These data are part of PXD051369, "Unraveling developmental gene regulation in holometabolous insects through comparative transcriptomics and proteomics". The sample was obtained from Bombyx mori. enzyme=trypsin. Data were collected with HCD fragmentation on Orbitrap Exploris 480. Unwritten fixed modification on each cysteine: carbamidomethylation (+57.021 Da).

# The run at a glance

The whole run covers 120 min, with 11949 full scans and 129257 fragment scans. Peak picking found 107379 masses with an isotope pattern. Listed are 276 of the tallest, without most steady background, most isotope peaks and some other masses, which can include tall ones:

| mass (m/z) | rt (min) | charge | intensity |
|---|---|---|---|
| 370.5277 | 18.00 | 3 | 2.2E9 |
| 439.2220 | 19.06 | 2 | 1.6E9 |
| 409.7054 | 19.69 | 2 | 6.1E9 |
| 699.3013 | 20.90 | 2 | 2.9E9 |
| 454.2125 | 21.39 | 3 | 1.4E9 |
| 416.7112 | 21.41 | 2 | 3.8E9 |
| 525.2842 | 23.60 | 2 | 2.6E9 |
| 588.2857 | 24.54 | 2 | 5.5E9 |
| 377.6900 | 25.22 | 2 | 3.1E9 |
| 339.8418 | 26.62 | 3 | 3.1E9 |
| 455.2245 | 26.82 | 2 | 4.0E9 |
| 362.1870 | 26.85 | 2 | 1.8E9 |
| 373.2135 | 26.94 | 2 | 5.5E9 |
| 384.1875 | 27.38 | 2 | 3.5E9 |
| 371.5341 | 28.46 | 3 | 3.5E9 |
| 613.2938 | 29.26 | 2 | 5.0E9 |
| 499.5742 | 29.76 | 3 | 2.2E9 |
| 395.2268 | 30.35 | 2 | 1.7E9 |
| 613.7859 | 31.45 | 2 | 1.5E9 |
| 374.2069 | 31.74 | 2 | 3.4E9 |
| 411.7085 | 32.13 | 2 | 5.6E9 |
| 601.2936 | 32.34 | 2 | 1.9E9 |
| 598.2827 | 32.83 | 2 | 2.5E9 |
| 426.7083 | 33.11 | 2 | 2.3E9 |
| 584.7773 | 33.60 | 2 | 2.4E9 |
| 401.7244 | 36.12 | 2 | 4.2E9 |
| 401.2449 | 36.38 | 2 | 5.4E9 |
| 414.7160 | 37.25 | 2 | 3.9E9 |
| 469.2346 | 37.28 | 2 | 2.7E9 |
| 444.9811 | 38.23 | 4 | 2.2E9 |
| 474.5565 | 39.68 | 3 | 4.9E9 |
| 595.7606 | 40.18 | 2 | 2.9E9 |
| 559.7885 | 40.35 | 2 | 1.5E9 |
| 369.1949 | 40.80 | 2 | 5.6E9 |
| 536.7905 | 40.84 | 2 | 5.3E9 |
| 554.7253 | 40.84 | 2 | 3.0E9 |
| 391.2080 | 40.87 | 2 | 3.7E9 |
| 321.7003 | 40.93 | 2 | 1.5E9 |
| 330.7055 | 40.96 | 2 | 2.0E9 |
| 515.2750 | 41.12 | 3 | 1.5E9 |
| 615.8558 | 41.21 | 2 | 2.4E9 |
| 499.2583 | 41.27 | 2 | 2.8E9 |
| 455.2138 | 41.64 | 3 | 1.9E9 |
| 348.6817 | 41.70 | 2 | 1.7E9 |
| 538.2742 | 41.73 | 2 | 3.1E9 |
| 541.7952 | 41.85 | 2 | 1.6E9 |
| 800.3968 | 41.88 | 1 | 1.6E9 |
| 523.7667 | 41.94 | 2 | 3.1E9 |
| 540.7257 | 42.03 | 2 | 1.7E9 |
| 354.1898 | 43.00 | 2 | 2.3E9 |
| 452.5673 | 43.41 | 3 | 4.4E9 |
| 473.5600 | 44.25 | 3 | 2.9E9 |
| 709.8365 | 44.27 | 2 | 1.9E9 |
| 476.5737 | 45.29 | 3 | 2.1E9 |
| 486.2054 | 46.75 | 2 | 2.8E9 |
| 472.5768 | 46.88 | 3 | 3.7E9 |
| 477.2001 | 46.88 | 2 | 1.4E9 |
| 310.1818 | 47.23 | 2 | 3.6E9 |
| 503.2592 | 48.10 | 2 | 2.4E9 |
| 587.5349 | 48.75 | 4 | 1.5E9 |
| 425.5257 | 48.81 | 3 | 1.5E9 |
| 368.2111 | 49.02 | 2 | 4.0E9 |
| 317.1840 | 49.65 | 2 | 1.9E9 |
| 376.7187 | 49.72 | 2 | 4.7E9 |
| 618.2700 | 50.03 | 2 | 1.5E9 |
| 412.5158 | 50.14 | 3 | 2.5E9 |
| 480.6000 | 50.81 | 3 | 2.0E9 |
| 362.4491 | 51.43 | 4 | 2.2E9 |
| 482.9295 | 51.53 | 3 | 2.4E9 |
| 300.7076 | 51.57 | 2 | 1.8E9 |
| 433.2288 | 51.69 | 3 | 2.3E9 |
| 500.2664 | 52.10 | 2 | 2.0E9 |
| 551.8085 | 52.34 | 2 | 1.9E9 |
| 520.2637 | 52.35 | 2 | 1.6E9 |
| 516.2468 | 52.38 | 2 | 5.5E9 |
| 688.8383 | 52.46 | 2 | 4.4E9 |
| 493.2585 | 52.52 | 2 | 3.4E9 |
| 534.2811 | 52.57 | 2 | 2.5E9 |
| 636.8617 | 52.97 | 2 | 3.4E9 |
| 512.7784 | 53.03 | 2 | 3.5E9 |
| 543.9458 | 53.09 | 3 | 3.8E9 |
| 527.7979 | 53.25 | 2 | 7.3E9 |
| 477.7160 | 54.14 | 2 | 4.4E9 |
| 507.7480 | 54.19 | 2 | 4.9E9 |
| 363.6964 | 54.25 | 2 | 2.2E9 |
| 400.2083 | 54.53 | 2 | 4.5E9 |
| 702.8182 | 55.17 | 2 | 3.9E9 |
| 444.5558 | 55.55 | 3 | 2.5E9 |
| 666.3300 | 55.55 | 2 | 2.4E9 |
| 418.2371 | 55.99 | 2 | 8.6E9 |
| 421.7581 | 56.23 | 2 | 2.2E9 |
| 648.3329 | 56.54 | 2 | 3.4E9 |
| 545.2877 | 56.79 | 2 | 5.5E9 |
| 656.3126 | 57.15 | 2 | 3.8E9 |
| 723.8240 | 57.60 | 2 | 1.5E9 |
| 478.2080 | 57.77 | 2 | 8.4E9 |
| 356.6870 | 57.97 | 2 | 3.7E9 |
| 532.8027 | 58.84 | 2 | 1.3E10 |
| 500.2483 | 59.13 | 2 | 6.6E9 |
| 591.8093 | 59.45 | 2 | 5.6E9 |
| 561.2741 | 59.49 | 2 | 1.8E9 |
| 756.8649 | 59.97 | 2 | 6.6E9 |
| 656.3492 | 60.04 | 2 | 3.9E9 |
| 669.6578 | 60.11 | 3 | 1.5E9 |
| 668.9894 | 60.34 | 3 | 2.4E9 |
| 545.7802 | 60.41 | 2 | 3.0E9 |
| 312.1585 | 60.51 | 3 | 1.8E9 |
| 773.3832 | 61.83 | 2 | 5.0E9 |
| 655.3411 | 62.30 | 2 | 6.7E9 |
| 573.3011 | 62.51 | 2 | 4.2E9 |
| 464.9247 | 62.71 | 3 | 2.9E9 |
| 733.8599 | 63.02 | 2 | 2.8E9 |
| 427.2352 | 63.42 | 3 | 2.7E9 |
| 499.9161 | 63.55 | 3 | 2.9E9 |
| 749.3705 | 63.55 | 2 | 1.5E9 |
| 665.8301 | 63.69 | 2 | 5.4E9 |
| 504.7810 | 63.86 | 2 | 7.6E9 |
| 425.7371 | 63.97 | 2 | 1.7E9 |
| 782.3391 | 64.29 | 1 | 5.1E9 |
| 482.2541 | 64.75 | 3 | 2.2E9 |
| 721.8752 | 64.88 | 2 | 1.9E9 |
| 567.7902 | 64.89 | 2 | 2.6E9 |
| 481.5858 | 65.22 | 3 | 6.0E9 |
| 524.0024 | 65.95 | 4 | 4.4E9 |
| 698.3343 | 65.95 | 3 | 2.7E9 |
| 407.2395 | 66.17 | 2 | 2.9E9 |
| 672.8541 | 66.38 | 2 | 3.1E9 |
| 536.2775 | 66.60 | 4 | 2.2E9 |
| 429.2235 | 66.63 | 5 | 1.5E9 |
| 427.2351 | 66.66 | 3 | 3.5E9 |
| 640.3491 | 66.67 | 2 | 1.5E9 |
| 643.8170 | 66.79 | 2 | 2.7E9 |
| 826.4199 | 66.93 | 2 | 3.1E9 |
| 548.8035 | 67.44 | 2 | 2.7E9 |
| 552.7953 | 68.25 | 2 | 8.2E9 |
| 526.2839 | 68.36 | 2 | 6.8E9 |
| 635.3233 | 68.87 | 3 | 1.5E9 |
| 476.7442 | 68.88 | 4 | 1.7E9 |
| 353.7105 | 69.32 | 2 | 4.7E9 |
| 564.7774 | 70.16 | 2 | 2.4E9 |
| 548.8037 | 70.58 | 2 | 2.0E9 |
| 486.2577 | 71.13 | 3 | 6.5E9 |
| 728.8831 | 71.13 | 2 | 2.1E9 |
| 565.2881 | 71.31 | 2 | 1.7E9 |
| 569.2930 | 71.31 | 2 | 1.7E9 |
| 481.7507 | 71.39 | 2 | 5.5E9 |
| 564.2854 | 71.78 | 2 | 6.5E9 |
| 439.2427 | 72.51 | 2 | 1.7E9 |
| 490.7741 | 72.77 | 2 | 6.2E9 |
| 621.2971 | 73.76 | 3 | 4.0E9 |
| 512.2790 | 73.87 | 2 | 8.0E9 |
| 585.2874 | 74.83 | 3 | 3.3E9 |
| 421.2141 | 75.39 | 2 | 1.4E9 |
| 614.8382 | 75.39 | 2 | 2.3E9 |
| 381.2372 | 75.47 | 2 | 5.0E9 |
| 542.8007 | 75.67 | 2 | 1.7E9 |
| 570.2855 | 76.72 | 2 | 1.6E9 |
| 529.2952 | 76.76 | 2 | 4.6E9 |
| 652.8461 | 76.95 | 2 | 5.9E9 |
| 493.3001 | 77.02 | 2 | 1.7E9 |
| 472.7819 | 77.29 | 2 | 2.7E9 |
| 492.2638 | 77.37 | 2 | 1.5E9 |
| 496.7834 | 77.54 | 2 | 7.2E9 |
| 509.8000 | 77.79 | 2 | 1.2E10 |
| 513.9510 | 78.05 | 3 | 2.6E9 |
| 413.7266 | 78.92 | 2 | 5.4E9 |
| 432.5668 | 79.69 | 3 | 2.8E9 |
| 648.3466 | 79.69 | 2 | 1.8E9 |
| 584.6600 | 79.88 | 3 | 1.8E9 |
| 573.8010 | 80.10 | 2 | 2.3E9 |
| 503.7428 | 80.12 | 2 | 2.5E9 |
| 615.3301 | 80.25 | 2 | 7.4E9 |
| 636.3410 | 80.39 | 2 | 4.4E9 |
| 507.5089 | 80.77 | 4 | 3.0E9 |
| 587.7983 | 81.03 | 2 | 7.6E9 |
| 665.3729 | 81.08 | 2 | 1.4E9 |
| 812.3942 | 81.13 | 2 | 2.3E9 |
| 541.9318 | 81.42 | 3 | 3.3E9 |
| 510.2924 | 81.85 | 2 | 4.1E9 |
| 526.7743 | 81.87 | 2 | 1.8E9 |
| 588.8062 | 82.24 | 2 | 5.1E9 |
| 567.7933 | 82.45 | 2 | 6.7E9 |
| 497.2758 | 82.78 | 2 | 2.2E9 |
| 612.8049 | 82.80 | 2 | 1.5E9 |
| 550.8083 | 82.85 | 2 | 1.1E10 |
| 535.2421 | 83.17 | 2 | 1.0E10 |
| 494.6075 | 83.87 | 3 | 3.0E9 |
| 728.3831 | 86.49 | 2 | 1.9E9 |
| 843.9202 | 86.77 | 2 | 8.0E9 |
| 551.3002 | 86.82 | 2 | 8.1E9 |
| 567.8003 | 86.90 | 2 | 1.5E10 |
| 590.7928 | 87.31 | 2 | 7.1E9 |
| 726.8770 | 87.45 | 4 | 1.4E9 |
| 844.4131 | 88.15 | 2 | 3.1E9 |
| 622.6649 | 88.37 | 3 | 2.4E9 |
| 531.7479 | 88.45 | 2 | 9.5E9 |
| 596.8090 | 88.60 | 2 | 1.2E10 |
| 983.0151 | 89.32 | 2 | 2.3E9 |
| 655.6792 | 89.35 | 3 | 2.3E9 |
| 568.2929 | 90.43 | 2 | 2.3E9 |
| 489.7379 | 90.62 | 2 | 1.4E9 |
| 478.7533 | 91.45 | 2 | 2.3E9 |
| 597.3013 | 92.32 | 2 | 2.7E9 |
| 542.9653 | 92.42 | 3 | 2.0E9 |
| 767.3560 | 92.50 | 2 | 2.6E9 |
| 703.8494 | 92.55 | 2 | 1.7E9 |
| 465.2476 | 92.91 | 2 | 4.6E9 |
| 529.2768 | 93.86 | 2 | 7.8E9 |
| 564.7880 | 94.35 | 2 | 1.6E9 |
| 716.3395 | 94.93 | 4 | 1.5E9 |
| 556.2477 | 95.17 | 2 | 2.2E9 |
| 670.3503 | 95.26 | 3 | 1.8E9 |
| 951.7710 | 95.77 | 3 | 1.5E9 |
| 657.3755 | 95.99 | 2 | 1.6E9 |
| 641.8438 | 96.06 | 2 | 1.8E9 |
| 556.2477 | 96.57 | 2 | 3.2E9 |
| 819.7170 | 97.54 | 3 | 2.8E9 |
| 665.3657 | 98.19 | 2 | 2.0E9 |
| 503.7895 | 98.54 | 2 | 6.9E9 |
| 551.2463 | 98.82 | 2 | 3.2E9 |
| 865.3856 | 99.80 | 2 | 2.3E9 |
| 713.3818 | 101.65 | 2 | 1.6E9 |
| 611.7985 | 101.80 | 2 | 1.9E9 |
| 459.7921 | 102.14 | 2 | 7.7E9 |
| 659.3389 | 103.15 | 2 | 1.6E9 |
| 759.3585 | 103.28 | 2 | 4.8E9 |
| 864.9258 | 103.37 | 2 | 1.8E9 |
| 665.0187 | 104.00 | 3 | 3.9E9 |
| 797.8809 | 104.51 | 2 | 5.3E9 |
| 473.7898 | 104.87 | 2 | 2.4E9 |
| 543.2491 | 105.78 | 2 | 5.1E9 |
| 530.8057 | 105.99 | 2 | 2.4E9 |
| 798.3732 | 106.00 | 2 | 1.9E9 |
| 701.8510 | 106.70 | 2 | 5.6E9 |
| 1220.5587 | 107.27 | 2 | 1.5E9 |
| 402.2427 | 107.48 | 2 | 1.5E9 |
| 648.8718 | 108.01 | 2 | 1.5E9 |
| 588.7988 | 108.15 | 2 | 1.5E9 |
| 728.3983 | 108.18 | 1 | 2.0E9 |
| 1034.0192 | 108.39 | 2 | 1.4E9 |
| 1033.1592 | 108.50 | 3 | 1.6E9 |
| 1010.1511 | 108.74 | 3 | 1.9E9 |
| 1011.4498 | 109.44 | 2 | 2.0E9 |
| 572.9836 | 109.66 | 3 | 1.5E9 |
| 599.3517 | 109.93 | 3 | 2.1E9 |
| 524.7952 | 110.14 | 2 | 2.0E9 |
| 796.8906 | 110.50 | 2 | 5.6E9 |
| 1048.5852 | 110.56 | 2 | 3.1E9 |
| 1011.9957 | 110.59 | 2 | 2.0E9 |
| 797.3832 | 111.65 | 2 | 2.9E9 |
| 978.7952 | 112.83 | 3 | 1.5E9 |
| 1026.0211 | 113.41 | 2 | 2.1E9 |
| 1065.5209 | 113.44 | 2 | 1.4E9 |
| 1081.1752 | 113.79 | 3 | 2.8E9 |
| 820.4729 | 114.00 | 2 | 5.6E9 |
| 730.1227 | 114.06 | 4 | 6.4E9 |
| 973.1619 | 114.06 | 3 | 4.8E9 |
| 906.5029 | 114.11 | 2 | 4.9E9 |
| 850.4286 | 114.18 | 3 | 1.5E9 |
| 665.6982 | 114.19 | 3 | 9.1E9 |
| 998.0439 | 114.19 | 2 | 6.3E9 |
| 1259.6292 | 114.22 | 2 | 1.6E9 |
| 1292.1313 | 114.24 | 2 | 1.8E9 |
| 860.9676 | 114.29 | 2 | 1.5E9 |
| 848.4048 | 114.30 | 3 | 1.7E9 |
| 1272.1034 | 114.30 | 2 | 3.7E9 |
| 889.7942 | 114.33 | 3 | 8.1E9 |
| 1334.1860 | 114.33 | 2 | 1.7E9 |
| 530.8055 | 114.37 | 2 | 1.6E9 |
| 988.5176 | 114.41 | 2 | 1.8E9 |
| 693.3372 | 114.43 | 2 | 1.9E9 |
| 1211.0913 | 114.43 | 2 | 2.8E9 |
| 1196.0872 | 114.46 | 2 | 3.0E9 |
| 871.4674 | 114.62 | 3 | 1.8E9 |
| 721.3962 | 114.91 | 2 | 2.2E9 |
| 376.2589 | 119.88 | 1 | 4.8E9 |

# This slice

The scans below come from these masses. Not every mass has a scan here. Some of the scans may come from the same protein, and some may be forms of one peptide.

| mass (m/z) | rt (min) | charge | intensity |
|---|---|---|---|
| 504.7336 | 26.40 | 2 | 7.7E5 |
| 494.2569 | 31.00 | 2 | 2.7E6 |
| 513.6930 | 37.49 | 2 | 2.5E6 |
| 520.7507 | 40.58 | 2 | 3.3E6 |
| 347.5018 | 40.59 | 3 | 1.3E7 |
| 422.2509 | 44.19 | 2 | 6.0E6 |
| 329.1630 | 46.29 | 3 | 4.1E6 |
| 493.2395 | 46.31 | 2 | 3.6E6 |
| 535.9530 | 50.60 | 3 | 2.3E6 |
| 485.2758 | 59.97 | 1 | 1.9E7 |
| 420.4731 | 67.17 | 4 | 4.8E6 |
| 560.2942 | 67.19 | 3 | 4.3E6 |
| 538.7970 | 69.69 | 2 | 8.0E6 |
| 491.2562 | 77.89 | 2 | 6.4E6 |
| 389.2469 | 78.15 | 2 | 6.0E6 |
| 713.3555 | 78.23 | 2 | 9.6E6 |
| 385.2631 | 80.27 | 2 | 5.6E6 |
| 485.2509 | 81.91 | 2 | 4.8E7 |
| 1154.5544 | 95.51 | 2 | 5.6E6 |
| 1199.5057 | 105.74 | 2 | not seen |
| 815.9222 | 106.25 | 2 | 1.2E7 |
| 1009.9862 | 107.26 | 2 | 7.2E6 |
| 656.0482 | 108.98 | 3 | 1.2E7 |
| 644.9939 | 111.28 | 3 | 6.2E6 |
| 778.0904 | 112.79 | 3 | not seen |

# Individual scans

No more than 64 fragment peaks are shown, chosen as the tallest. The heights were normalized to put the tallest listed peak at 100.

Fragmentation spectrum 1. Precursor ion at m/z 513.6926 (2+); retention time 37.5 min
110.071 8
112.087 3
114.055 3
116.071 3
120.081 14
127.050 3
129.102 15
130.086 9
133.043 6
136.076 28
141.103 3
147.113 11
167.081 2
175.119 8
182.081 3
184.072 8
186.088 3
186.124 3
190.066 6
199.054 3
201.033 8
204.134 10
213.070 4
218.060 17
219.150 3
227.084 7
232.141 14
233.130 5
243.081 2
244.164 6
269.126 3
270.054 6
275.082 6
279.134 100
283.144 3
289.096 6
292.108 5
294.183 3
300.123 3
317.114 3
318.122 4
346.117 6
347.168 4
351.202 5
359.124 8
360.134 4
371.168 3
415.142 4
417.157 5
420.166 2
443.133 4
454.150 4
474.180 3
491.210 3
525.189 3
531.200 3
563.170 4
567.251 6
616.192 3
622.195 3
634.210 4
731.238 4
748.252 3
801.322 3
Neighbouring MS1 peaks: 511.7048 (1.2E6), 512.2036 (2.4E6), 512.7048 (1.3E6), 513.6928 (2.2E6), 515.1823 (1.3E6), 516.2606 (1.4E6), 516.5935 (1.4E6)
Proposed peptides:
  GCGCGAANPY (prob. 85%)
What each peak is: y2 = 279.13, immonium Y = 136.08, b2 = 218.06, a2 = 190.07, int. GCGA = 346.12, immonium C(cam) = 133.04, b3 = 275.08, int. CGA = 289.10, b7 = 634.21, b6 = 563.17, int. CGAA = 360.13, b7-H2O = 616.19, y1 = 182.08, b8 = 748.25

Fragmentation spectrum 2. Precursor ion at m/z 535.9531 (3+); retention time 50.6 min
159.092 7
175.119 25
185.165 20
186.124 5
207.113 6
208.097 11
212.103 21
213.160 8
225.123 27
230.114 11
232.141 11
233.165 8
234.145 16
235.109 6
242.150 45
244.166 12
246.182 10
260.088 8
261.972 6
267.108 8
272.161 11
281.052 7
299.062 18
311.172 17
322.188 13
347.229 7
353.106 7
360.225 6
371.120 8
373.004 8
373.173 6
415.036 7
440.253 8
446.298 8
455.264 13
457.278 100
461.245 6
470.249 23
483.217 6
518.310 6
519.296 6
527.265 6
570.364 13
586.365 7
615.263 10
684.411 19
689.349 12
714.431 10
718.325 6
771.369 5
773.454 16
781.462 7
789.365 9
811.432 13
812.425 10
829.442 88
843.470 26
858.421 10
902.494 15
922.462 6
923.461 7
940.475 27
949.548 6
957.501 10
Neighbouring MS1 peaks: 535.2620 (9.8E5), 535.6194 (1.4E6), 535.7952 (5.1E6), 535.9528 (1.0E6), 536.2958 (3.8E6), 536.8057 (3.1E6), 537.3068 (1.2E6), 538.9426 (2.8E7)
Proposed peptides:
  IFEHEPAPTHSVLK isolated at M+1 (prob. 70%)
What each peak is: y6 = 684.41, a2 = 233.17, y4 = 446.30, y7 = 781.46, b4 = 527.27, y9 = 949.55

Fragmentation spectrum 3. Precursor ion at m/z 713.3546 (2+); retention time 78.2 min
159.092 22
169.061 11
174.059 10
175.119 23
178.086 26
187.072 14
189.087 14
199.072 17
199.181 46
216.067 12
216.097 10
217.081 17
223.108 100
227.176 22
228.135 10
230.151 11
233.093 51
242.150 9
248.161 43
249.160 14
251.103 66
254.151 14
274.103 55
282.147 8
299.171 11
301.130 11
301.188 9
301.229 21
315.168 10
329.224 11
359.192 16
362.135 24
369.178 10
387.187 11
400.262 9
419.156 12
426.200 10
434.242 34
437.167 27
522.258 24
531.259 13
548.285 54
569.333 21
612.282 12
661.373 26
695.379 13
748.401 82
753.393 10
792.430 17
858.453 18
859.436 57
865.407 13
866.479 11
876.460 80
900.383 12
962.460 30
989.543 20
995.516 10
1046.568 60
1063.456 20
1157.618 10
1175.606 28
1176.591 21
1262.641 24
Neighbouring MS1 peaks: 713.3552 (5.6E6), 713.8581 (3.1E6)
Proposed peptides:
  YSEGIQSLNWTK (prob. 99%)
What each peak is: a2 = 223.11, y6 = 748.40, y7 = 876.46, b2 = 251.10, y9 = 1046.57, y7-NH3 = 859.44, int. SEG = 274.10, y4 = 548.29, b2-H2O = 233.09, y2 = 248.16, y3 = 434.24, y10 = 1175.61, b4 = 437.17, y5 = 661.37, y11 = 1262.64, b3-H2O = 362.14, immonium W = 159.09, y8 = 989.54, y7-H2O = 858.45, int. SE-H2O = 199.07, int. SE = 217.08, int. EG = 187.07, int. SE-CO = 189.09, y4-NH3 = 531.26, b4-H2O = 419.16, int. NW = 301.13, int. SEGI = 387.19, int. EG-H2O = 169.06, int. GIQ = 299.17, y2-H2O = 230.15, int. QS = 216.10, int. LN = 228.14, int. SLN = 315.17, int. IQ = 242.15

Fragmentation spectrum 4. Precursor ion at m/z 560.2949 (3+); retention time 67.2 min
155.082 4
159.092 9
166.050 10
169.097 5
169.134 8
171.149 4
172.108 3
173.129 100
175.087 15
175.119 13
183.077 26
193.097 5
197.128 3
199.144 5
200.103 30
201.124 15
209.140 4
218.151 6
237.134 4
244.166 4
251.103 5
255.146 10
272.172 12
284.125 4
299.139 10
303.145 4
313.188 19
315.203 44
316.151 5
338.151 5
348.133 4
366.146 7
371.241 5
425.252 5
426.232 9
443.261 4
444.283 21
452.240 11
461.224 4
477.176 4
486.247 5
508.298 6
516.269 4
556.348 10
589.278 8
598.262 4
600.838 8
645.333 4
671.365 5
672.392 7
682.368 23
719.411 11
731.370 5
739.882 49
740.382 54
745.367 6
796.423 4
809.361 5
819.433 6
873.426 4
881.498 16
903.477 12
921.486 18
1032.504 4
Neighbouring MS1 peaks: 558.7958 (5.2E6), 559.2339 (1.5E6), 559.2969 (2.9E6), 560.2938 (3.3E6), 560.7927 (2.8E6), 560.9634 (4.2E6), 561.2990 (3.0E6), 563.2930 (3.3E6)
Proposed peptides:
  SLDYYRPIYHVPR (prob. 99%)
What each peak is: a2 = 173.13, y11^2 iso1 = 740.38, y11^2 = 739.88, y10^2 = 682.37, y7 = 881.50, b2 = 201.12, y1 = 175.12, y2 = 272.17, y2-NH3 = 255.15, y9^2 = 600.84, y4 = 508.30, y11-NH3^2 = 731.37, b3 = 316.15, y3 = 371.24, y5 = 671.37, int. DYYR = 598.26, y12^2 = 796.42

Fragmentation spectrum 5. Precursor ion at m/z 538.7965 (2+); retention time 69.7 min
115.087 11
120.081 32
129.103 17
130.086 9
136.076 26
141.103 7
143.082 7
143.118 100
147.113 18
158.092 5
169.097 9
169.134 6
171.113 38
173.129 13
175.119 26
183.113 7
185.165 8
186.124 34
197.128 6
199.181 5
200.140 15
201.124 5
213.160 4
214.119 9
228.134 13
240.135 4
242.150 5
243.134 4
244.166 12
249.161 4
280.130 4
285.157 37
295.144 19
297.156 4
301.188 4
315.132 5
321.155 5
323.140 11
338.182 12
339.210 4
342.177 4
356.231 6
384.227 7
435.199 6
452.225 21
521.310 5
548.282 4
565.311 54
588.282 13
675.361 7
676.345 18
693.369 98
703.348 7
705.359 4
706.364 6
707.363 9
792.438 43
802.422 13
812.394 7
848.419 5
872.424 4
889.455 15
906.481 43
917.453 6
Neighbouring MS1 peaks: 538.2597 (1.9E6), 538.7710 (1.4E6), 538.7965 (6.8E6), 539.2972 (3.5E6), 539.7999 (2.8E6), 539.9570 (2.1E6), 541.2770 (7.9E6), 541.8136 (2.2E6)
Proposed peptides:
  GLNVQLNYR (prob. 99%)
What each peak is: a2 = 143.12, y5 = 693.37, y4 = 565.31, y7 = 906.48, y6 = 792.44, b2 = 171.11, b3 = 285.16, int. NV-CO = 186.12, immonium Y = 136.08, y1 = 175.12, y3 = 452.23, y5-NH3 = 676.35, int. LN-CO = 200.14, y7-NH3 = 889.46, int. LN = 228.13, y2 = 338.18, int. NV = 214.12, b4 = 384.23, y3-NH3 = 435.20, a4 = 356.23, y2-NH3 = 321.16, int. QL = 242.15, y1-NH3 = 158.09, int. NVQ = 342.18, y4-NH3 = 548.28

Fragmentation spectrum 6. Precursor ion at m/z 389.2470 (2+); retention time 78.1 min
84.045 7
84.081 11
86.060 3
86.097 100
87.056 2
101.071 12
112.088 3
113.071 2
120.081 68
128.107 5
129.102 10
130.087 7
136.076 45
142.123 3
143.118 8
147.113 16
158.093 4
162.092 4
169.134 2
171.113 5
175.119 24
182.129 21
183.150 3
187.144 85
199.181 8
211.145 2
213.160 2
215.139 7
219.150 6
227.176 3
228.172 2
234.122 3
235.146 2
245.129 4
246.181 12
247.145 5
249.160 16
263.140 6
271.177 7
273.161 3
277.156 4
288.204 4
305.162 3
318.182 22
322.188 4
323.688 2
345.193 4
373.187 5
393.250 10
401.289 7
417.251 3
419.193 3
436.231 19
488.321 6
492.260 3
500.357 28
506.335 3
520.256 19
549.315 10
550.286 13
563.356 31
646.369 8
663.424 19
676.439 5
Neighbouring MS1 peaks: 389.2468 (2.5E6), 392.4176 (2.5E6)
Proposed peptides:
  TLGIFVK (prob. 99%)
What each peak is: immonium L/I = 86.10, a2 = 187.14, immonium F = 120.08, y5 = 563.36, int. GIF = 318.18, y1 = 147.11, y2 = 246.18, immonium K-NH3 = 84.08, y3 = 393.25, y1-H2O = 129.10, int. LG-CO = 143.12, y1-NH3 = 130.09, b2 = 215.14, y4-H2O = 488.32, int. FV-CO = 219.15, int. FV = 247.15, int. LG = 171.11, y6 = 676.44, int. GIFV = 417.25, y4 = 506.34, y2-H2O = 228.17

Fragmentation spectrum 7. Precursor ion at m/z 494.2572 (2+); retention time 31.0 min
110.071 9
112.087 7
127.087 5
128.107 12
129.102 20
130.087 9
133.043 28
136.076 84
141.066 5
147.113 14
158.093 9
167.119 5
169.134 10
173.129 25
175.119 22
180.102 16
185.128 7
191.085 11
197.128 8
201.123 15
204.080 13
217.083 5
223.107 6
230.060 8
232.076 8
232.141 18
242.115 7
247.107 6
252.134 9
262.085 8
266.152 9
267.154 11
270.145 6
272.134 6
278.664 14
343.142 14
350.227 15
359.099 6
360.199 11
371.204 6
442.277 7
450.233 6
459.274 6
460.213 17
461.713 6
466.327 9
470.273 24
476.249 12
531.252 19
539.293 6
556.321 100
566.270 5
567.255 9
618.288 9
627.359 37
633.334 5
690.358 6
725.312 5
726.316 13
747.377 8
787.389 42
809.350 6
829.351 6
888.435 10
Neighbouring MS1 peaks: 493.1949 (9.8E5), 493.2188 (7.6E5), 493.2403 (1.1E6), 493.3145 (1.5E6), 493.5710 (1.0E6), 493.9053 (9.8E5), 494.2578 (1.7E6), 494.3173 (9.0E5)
Proposed peptides:
  VTCAPVAGGR (prob. 99%)
What each peak is: y6 = 556.32, y8 = 787.39, y7 = 627.36, immonium C(cam) = 133.04, a2 = 173.13, y1 = 175.12, y2 = 232.14, b2 = 201.12, b3-H2O = 343.14, y6^2 = 278.66, y4 = 360.20, y9 = 888.44, y1-NH3 = 158.09, immonium R-NH3 = 112.09, y3-NH3 = 272.13, y6-NH3 = 539.29

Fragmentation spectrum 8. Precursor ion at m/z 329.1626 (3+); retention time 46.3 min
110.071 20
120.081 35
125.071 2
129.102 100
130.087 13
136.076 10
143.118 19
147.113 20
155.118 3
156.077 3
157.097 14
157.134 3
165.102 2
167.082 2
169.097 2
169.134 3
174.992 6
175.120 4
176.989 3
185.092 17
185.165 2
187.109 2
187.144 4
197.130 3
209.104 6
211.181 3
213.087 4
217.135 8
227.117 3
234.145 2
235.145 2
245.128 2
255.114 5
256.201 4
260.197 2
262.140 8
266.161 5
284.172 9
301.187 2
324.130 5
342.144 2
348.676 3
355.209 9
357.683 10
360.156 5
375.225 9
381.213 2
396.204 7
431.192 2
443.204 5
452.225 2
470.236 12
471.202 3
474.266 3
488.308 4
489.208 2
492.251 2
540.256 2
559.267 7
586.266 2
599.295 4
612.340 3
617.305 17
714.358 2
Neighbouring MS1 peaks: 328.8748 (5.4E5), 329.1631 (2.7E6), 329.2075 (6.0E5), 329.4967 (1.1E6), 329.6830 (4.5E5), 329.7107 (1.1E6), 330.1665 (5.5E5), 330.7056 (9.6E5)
Proposed peptides:
  GVDPFDAHK (prob. 99%)
What each peak is: a2 = 129.10, immonium F = 120.08, immonium H = 110.07, y1 = 147.11, int. DP-CO = 185.09, y5 = 617.31, b2 = 157.10, y1-NH3 = 130.09, y4 = 470.24, y6^2 = 357.68, y3 = 355.21, y2 = 284.17, int. PF-CO = 217.14, int. AH = 209.10, y2-H2O = 266.16, int. DAH = 324.13, int. DPF = 360.16, y5-H2O = 599.30, int. DP = 213.09, int. FDAH = 471.20, y6-H2O^2 = 348.68, y4-H2O = 452.23, int. PFDA = 431.19, y6 = 714.36, int. PF = 245.13

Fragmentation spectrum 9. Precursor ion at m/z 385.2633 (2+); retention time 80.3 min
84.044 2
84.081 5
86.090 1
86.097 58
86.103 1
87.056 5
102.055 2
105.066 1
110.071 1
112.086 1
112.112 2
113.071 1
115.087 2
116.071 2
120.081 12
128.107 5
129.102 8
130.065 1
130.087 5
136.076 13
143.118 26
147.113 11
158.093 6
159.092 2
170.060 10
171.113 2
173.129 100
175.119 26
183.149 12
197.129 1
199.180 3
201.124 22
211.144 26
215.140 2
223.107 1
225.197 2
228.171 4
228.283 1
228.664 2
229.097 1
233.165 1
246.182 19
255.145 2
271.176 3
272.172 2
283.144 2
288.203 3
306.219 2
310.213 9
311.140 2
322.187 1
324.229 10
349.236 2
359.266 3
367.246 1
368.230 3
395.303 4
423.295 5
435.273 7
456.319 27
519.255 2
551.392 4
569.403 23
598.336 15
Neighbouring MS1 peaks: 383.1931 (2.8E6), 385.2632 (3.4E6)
Proposed peptides:
  SILPIVK (prob. 95%)
What each peak is: a2 = 173.13, immonium L/I = 86.10, y4 = 456.32, int. LP = 211.14, y5 = 569.40, b2 = 201.12, y2 = 246.18, int. LP-CO = 183.15, y1 = 147.11, int. ILP = 324.23, int. PIV = 310.21, y1-H2O = 129.10, immonium K-NH3 = 84.08, y1-NH3 = 130.09, int. LPIV = 423.30, y2-H2O = 228.17, y3 = 359.27, y4^2 = 228.66

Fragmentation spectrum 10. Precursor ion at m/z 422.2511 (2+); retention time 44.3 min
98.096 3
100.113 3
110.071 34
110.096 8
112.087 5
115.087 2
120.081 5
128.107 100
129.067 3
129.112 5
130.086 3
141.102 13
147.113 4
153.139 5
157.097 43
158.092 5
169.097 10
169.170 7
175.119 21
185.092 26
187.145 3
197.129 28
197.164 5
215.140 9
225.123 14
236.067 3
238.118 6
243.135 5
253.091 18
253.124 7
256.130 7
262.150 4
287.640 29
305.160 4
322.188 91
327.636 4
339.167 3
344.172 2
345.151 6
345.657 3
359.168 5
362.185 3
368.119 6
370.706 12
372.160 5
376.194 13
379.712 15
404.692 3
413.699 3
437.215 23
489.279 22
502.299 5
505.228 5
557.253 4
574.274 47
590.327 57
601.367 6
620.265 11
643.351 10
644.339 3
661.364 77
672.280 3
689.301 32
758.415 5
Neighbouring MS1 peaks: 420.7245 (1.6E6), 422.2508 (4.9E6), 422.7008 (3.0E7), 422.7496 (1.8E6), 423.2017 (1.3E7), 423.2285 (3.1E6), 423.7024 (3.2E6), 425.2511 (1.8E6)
Proposed peptides:
  EIVNQLK (prob. 25%)
What each peak is: b2-H2O = 225.12, a2 = 215.14, y5 = 601.37, y4 = 502.30, b2 = 243.14, y1 = 147.11, y1-NH3 = 130.09

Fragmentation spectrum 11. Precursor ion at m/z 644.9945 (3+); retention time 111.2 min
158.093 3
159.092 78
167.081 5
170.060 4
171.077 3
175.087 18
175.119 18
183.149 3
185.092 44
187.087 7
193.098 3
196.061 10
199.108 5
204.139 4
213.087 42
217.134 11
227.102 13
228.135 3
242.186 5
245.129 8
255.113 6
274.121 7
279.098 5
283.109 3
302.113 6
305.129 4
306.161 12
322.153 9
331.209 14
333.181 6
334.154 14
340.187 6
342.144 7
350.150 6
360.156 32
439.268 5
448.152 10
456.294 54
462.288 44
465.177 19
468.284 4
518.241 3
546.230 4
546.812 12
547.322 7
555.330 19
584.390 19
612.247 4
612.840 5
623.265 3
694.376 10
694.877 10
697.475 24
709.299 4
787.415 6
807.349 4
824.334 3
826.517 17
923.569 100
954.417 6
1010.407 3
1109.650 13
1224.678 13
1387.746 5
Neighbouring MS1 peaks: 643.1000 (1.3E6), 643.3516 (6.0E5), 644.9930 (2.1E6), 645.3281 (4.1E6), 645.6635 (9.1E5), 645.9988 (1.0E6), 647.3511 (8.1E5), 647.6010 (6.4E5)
Proposed peptides:
  DPFWYDWPELKPIAR (prob. 99%)
What each peak is: y8 = 923.57, immonium W = 159.09, y4 = 456.29, y8^2 = 462.29, a2 = 185.09, b2 = 213.09, b3 = 360.16, y6 = 697.48, y9^2 = 555.33, y5 = 584.39, int. WYD = 465.18, y1 = 175.12, y7 = 826.52, int. FW = 334.15, y9 = 1109.65, int. PE = 227.10, y10 = 1224.68, int. FW-CO = 306.16, y9-NH3^2 = 546.81, int. PF-CO = 217.13, y11^2 iso1 = 694.88, y11^2 = 694.38, int. WY-CO = 322.15, int. PF = 245.13, b3-H2O = 342.14, int. DW-CO = 274.12, int. PEL = 340.19, y12^2 = 787.42, int. DW = 302.11, int. WY = 350.15, y10^2 = 612.84, int. PE-CO = 199.11, y11 = 1387.75, y4-NH3 = 439.27, int. LK = 242.19, int. YD = 279.10, int. PELK = 468.28, int. FWYD = 612.25, b5 = 709.30, y1-NH3 = 158.09, b6 = 824.33, b7 = 1010.41

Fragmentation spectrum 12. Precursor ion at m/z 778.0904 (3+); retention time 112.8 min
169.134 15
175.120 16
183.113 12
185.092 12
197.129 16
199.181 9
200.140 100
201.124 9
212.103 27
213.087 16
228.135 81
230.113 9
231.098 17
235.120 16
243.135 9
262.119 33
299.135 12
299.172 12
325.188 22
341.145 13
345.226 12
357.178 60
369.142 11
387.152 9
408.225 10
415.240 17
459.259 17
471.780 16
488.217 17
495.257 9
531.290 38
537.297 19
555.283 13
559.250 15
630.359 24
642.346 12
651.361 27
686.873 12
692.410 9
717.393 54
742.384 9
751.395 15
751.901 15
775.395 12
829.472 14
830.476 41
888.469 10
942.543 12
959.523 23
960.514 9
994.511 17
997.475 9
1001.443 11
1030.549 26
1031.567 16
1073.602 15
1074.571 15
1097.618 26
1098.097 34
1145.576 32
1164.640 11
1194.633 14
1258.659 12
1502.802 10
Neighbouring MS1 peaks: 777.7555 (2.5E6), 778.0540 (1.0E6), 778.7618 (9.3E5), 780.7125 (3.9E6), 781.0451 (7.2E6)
Proposed peptides:
  HPIRPLDLMLDAELSVGELGR isolated at M+1 (prob. 99%)
What each peak is: int. GELG = 357.18, y7 = 717.39, y8 = 830.48, y5 = 531.29, y11 = 1145.58, b11^2 = 651.36, y10 = 1030.55, y20^2 = 1097.62, y6 = 630.36, y9 = 959.52, b9^2 = 537.30, b7^2 = 415.24, y1 = 175.12, b8^2 = 471.78, b2 = 235.12, b9 = 1073.60, y14^2 = 751.90, b13^2 = 751.40, b7 = 829.47, int. LS-H2O = 183.11, y12 = 1258.66, b11-H2O^2 = 642.35, b12^2 = 686.87, y3 = 345.23, b8 = 942.54, y14 = 1502.80, b13-H2O^2 = 742.38, int. PIRPLD = 692.41, int. LS = 201.12, int. EL = 243.14

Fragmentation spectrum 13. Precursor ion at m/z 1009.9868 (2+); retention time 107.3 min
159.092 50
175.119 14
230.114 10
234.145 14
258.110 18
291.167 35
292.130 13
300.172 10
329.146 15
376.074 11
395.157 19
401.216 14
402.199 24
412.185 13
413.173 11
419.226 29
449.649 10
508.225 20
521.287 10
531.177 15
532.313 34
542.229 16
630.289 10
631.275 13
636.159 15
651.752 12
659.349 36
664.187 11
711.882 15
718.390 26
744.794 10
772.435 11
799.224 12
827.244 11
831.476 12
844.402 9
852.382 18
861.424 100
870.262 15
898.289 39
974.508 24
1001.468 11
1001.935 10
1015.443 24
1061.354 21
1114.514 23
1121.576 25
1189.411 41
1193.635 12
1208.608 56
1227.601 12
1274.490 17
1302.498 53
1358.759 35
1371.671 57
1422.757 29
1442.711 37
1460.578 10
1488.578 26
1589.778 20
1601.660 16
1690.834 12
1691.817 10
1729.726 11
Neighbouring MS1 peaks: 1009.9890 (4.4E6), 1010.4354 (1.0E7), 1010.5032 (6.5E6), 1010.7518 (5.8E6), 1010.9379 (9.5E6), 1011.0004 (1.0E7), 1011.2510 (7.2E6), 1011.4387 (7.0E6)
Proposed peptides:
  QEATFAYSFIPNEAFAGR (prob. 99%)
What each peak is: y8 = 861.42, y12 = 1371.67, y11 = 1208.61, y13 = 1442.71, y10 = 1121.58, y9 = 974.51, y14 = 1589.78, b2 = 258.11, b3 = 329.15, y1 = 175.12, b4-H2O = 412.19, b6-NH3 = 631.28, y15 = 1690.83, p-NH3^2 = 1001.47, y5 = 521.29, a2 = 230.11, b6-H2O = 630.29, y8-NH3 = 844.40

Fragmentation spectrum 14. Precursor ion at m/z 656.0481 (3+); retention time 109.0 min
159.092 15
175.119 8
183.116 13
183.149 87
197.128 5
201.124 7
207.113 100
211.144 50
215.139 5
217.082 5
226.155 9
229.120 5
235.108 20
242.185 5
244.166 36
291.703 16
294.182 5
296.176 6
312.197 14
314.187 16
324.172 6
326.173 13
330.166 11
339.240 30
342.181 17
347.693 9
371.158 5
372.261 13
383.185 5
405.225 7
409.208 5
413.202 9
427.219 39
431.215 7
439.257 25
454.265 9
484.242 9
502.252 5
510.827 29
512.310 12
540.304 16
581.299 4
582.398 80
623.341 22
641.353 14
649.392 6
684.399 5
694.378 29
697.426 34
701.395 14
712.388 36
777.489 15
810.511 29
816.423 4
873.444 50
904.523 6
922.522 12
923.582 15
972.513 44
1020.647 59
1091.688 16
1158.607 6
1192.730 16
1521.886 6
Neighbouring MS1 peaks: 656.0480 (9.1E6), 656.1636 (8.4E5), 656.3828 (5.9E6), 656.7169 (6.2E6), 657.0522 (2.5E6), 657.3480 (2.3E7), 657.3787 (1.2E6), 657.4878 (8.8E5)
Proposed peptides:
  AYPITDLTAPLIDPLKPK (prob. 99%)
What each peak is: a2 = 207.11, y5 = 582.40, y9 = 1020.65, int. PITD = 427.22, y2 = 244.17, y6 = 697.43, int. PLK = 339.24, y7 = 810.51, y9^2 = 510.83, int. PLID = 439.26, b2 = 235.11, y5^2 = 291.70, y10 = 1091.69, y11 = 1192.73, int. PITDL = 540.30, int. PITDLT = 641.35, int. IDP = 326.17, y3 = 372.26, int. ITD = 330.17, int. DPLK = 454.27, y2-H2O = 226.16, int. TDLT = 431.22, y14 = 1521.89, int. PLIDPL = 649.39

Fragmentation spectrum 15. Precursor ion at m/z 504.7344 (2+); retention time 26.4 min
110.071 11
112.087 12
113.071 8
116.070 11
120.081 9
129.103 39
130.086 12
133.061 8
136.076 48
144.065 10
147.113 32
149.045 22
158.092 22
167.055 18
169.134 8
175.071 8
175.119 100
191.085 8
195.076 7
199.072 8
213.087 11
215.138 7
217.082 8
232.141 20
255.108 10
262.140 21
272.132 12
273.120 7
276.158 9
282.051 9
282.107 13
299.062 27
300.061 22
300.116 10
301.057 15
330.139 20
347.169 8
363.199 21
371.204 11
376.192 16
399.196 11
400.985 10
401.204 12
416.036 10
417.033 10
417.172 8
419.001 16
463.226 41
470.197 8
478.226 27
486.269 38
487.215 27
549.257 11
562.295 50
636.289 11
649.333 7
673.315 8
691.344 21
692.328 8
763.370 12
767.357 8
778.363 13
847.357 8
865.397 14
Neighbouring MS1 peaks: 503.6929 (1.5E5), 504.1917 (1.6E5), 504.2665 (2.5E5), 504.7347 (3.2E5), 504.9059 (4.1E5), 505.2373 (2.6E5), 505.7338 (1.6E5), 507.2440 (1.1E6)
Proposed peptides:
  [+42.0106]-TSSEVSSNR (prob. 99%)
What each peak is: y1 = 175.12, y5 = 562.30, y4 = 463.23, y1-NH3 = 158.09, y6 = 691.34, y3 = 376.19, y8 = 865.40, y7 = 778.36, y2-NH3 = 272.13, immonium R-NH3 = 112.09, b2-H2O = 213.09, a1 = 116.07, b3-H2O = 300.12, b1 = 144.07, y6-H2O = 673.32

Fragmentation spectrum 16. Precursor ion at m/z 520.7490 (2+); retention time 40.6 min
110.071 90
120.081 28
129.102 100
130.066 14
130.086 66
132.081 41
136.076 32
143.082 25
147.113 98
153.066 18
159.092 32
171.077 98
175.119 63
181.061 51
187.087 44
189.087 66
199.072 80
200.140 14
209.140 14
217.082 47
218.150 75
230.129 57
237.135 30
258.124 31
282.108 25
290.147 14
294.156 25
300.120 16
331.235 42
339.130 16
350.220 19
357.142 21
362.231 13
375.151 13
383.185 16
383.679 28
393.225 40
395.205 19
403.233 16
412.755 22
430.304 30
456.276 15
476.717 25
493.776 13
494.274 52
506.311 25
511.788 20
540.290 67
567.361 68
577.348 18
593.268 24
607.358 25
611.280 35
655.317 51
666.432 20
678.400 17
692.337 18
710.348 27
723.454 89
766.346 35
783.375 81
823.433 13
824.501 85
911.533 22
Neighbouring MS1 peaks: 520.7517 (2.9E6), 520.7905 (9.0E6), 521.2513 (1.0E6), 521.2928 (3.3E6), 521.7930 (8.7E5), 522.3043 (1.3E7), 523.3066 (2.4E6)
Proposed peptides:
  AWQDHLDR (prob. 99%)
What each peak is: immonium H = 110.07, y6 = 783.38, y4 = 540.29, y1 = 175.12, a2 = 230.13, y5 = 655.32, y6-NH3 = 766.35, immonium W = 159.09, b2 = 258.12, y6-NH3^2 = 383.68, y7-NH3^2 = 476.72, y6-H2O^2 = 383.19, y3 = 403.23, y2 = 290.15

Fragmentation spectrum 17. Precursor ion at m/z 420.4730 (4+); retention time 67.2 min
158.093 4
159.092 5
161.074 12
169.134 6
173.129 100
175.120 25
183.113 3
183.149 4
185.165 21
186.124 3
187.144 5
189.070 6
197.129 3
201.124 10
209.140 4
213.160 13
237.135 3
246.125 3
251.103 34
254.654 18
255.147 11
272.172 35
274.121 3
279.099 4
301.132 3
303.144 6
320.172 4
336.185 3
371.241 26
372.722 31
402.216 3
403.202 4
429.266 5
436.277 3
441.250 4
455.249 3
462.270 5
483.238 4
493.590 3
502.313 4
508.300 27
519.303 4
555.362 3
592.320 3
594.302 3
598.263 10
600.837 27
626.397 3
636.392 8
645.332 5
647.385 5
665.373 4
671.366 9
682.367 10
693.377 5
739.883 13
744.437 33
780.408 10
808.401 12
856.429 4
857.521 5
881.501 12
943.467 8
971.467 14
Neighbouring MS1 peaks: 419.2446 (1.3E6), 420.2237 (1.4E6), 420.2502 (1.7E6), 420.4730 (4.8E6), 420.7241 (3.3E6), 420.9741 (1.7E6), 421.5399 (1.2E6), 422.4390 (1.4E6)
Same neutral mass as scan 4, in a different charge state and at about the same time. Recurring here: scan 4's y2, y3, y4, y5, y7, y9^2, y10^2 and y11^2.
Proposed peptides:
  SLDYYRPIYHVPR (prob. 99%)
What each peak is: a2 = 173.13, y2 = 272.17, int. DY-CO = 251.10, y4 = 508.30, y9^2 = 600.84, y3 = 371.24, y1 = 175.12, y4^2 = 254.65, y11^2 = 739.88, y7 = 881.50, y2-NH3 = 255.15, b2 = 201.12, int. DYYR = 598.26, y10^2 = 682.37, y5 = 671.37, int. VP-CO = 169.13, y7^2 = 441.25, y8^2 = 519.30, int. HV-CO = 209.14, int. YR = 320.17, int. DY = 279.10, int. YYR = 483.24, y1-NH3 = 158.09, y5^2 = 336.19, int. HV = 237.14, y10^3 = 455.25, y3^2 = 186.12, int. YH = 301.13, y11^3 = 493.59, b2-H2O = 183.11, y9-NH3^2 = 592.32, int. VP = 197.13

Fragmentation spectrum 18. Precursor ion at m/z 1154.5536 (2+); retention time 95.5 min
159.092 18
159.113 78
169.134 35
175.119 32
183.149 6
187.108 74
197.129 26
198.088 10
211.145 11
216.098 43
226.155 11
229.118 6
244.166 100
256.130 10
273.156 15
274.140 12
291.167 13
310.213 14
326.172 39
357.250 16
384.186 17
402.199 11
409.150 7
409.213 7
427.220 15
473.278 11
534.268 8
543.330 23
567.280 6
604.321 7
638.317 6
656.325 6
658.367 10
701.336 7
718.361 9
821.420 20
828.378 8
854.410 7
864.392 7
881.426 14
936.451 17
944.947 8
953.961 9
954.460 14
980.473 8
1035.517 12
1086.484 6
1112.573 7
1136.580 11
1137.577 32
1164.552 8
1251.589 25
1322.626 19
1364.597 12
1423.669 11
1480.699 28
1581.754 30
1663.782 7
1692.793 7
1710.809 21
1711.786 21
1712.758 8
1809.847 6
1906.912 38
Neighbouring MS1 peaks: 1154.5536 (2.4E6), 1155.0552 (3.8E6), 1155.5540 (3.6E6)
Proposed peptides:
  SVSQPVETGTASEVDYDWLPK (prob. 99%)
What each peak is: y2 = 244.17, a2 = 159.11, b2 = 187.11, int. SQ = 216.10, int. PVE = 326.17, y17 = 1906.91, int. PV-CO = 169.13, y14 = 1581.75, y13 = 1480.70, int. PV = 197.13, y10 = 1251.59, y4 = 543.33, y6 = 821.42, y11 = 1322.63, immonium W = 159.09, b4-H2O = 384.19, y7 = 936.45, y3 = 357.25, int. PVET = 427.22, y17^2 iso1 = 954.46, b3 = 274.14, y8 = 1035.52, int. LP = 211.15, b4 = 402.20, y12 = 1423.67, y2-H2O = 226.16, b3-H2O = 256.13, int. SQ-H2O = 198.09, y17^2 = 953.96, y17-H2O^2 = 944.95, y9 = 1164.55, y15-H2O = 1692.79, y16 = 1809.85, int. VE = 229.12, int. LP-CO = 183.15

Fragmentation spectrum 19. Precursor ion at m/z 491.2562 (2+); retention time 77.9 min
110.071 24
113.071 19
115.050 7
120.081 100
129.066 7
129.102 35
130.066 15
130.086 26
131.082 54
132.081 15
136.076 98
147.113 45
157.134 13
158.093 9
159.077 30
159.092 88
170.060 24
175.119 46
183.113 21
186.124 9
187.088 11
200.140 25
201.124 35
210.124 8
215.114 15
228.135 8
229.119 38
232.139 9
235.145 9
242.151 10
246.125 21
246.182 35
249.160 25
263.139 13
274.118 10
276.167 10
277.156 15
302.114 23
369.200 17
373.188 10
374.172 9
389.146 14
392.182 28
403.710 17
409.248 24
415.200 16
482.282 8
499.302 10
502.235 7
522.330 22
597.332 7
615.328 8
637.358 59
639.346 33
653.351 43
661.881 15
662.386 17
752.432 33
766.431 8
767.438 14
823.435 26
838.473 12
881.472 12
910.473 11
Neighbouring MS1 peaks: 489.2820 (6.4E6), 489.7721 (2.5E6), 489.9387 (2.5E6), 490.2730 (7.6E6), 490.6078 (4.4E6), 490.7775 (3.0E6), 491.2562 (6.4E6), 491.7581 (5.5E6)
Proposed peptides:
  ASWDLYVK (prob. 99%)
What each peak is: immonium Y = 136.08, immonium W = 159.09, y5 = 637.36, a2 = 131.08, y1 = 147.11, y1-H2O = 129.10, y2 = 246.18, b2 = 159.08, int. DLY = 392.18, y1-NH3 = 130.09, y6 = 823.44, y3 = 409.25, y4 = 522.33, y6-NH3^2 = 403.71, int. WDL = 415.20, int. SWD = 389.15, y7 = 910.47

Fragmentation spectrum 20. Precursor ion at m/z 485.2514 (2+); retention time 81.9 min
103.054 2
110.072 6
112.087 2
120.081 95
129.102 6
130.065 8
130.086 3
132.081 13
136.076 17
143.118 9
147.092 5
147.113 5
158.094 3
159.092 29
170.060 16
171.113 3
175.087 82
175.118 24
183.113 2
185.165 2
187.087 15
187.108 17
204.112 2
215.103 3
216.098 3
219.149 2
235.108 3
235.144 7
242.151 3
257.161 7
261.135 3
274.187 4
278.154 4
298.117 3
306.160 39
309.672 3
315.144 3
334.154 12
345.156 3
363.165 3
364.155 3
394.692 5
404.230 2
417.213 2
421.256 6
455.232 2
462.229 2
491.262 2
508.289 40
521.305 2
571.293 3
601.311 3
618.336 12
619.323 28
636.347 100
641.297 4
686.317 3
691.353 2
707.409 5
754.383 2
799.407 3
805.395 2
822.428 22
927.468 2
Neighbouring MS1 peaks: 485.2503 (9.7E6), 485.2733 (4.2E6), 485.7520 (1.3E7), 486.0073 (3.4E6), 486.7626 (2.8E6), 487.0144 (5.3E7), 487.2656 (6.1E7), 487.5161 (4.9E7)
Proposed peptides:
  FWQSFVR (prob. 99%)
What each peak is: y5 = 636.35, immonium F = 120.08, y4 = 508.29, a2 = 306.16, immonium W = 159.09, y5-NH3 = 619.32, y1 = 175.12, y6 = 822.43, b2 = 334.15, y5-H2O = 618.34, y2-NH3 = 257.16, y3 = 421.26, y2 = 274.19, int. SF = 235.11, int. WQ = 315.14, int. QSF-H2O = 345.16, y1-NH3 = 158.09, y5-H2O^2 = 309.67, int. QS = 216.10, int. QSF = 363.17, y3-NH3 = 404.23, immonium R-NH3 = 112.09, y4-NH3 = 491.26, y6-NH3 = 805.40

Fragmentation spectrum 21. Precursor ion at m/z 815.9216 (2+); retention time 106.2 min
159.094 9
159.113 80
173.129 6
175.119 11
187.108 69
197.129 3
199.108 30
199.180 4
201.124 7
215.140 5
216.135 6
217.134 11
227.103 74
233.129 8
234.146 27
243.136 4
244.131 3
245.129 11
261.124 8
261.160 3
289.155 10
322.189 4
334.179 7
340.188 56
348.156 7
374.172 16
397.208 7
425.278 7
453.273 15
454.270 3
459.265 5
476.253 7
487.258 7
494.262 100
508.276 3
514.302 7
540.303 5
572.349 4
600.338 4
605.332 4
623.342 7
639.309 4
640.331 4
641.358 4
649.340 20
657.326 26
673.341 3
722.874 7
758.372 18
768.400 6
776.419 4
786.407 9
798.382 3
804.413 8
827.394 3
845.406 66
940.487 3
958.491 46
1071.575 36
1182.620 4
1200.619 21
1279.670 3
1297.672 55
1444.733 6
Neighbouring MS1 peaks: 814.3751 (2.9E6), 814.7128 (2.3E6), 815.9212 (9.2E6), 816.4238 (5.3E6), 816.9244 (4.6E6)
Proposed peptides:
  SVFPELLSTYPYSK (prob. 99%)
What each peak is: y4 = 494.26, a2 = 159.11, int. PE = 227.10, b2 = 187.11, y7 = 845.41, int. PEL = 340.19, y11 = 1297.67, y8 = 958.49, y9 = 1071.58, int. PE-CO = 199.11, y2 = 234.15, y5 = 657.33, y10 = 1200.62, y11^2 = 649.34, y6 = 758.37, int. FPE = 374.17, int. PELL = 453.27, int. FP-CO = 217.13, int. FP = 245.13, int. YP = 261.12, int. YP-CO = 233.13, int. PYS = 348.16, int. LS = 201.12, b3 = 334.18, int. FPEL = 487.26, y4-H2O = 476.25, y3 = 397.21, y12^2 = 722.87, y2-H2O = 216.14, y12 = 1444.73, int. LS-CO = 173.13, int. PELLS = 540.30, int. EL-CO = 215.14, y11-H2O^2 = 640.33, y5-H2O = 639.31, int. EL = 243.14, y8-H2O = 940.49, y11-H2O = 1279.67, y7-H2O = 827.39

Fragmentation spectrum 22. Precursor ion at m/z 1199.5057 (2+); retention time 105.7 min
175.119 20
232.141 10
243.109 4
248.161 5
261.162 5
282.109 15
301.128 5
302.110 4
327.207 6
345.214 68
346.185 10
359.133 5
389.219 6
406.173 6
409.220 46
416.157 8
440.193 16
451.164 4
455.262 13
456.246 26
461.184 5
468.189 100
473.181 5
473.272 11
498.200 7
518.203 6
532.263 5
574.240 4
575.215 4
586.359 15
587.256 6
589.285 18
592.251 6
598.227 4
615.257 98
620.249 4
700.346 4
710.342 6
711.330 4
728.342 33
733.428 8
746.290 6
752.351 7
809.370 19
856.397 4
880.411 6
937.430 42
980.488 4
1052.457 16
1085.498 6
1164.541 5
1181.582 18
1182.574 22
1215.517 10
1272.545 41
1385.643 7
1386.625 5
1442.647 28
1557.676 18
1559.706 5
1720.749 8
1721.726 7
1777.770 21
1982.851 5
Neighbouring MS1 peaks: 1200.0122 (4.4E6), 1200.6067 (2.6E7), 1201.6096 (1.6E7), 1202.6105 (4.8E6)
Proposed peptides:
  GGWDGFGYDGLGYDGAGYGWNGR isolated at M+1 (prob. 99%)
What each peak is: y9 = 937.43, y12 = 1272.55, y14 = 1442.65, y17 = 1777.77, y1 = 175.12, y7 = 809.37, y15 = 1557.68, y5 = 589.29, y10 = 1052.46, y3 = 346.19, y2 = 232.14, y11 = 1215.52, y16 = 1720.75, b4 = 416.16, y6 = 752.35, a6 = 592.25, y8 = 880.41, int. GWD = 359.13, y4 = 532.26, b5 = 473.18, b3 = 301.13, b6 = 620.25

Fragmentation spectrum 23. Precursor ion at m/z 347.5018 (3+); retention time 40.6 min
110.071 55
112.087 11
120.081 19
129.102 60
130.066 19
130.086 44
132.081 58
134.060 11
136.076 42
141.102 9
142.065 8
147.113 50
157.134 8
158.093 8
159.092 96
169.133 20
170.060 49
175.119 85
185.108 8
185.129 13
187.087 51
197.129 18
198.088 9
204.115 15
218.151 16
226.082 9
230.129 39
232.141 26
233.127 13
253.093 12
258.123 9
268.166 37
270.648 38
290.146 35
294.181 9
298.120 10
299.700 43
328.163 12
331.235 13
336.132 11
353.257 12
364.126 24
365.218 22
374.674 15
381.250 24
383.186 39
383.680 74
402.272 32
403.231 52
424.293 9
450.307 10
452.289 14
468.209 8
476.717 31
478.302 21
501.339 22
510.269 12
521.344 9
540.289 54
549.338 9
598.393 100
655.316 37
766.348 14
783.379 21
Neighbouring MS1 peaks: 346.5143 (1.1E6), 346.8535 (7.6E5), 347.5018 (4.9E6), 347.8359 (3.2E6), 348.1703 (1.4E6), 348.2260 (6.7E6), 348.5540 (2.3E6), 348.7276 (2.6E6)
Same neutral mass as scan 16, at another charge and at about the same time. The peaks in common include scan 16's b2, y1, y2, y3, y4, y5 and y6.
Proposed peptides:
  AWQDHLDR (prob. 99%)
What each peak is: immonium W = 159.09, y1 = 175.12, y6-NH3^2 = 383.68, immonium H = 110.07, y4 = 540.29, y3 = 403.23, a2 = 230.13, y6-H2O^2 = 383.19, y4^2 = 270.65, y5 = 655.32, y2 = 290.15, y7-NH3^2 = 476.72, y6 = 783.38, y6-NH3 = 766.35, y5^2 = 328.16, immonium R-NH3 = 112.09, b2 = 258.12, y1-NH3 = 158.09

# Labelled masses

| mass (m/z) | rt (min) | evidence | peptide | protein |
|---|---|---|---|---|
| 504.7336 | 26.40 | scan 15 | [+42.0106]-TSSEVSSNR | RNA helicase (Q0PZE7) |
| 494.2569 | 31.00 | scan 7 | VTCAPVAGGR | Winged helix-turn-helix domain-containing protein (A0A8R2AKZ9) |
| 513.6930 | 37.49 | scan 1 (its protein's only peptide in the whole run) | GCGCGAANPY | Chorion protein ERB.1 (P13532) (rests on one peptide) |
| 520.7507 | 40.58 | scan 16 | AWQDHLDR | Myofilin variant A (C3UZ72) |
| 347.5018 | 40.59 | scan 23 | AWQDHLDR | Myofilin variant A (C3UZ72) |
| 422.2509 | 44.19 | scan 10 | EIVNQLK (only a guess) | Translocon-associated protein subunit alpha (Q2F5L0), if the peptide is right |
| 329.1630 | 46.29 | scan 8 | GVDPFDAHK | Myofilin variant A (C3UZ72) |
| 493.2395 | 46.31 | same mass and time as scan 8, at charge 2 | GVDPFDAHK | Myofilin variant A (C3UZ72) |
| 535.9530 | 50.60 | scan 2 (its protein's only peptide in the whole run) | IFEHEPAPTHSVLK isolated at M+1 (uncertain) | SH3 domain-containing protein (A0A8R2GBP0), if the peptide is right (rests on one peptide) |
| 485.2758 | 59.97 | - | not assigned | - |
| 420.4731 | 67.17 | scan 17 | SLDYYRPIYHVPR | Myofilin variant A (C3UZ72) |
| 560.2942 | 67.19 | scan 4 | SLDYYRPIYHVPR | Myofilin variant A (C3UZ72) |
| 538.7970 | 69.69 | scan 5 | GLNVQLNYR | Translocon-associated protein subunit alpha (Q2F5L0) |
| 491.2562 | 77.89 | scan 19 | ASWDLYVK | Winged helix-turn-helix domain-containing protein (A0A8R2AKZ9) |
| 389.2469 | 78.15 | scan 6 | TLGIFVK | FACT complex subunit (A0A8R1WE03) |
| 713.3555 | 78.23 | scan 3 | YSEGIQSLNWTK | FACT complex subunit (A0A8R1WE03) |
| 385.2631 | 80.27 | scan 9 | SILPIVK | RNA helicase (Q0PZE7) |
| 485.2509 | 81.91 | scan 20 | FWQSFVR | Myofilin variant A (C3UZ72) |
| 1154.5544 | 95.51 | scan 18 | SVSQPVETGTASEVDYDWLPK | Translocon-associated protein subunit alpha (Q2F5L0) |
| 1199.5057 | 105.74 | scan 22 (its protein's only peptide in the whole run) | GGWDGFGYDGLGYDGAGYGWNGR isolated at M+1 | Chorion protein ERB.1 (P13532) (rests on one peptide) |
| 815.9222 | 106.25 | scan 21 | SVFPELLSTYPYSK | Myofilin variant A (C3UZ72) |
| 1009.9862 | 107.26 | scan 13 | QEATFAYSFIPNEAFAGR | Translocon-associated protein subunit alpha (Q2F5L0) |
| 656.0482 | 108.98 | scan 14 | AYPITDLTAPLIDPLKPK | a variant or close relative of Myofilin variant A (C3UZ72) |
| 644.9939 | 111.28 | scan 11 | DPFWYDWPELKPIAR | Myofilin variant A (C3UZ72) |
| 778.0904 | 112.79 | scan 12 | HPIRPLDLMLDAELSVGELGR isolated at M+1 | Myofilin variant A (C3UZ72) |

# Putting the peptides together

- Scans 1 and 22: 2 peptides of Chorion protein ERB.1 (P13532). These scans cover residues 35-57 and 168-177 of its 177 residues.
- Scans 3 and 6: 2 peptides of FACT complex subunit (A0A8R1WE03). These scans cover residues 137-143 and 899-910 of its 1139 residues.
- Scans 4, 8, 11, 12, 14, 16, 17, 20, 21 and 23: 8 peptides of Myofilin variant A (778476, C3UZ72) or of its close relatives.
- Scans 5, 13 and 18: 3 peptides of Translocon-associated protein subunit alpha (778461, Q2F5L0). These scans cover residues 140-157, 160-168 and 230-250 of its 279 residues. Scan 10 may belong here too.
- Scans 7 and 19: 2 peptides of Winged helix-turn-helix domain-containing protein (A0A8R2AKZ9). These scans cover residues 427-434 and 487-496 of its 579 residues.
- Scans 9 and 15: 2 peptides of RNA helicase (692360, Q0PZE7). These scans cover residues 2-10 and 62-68 of its 405 residues.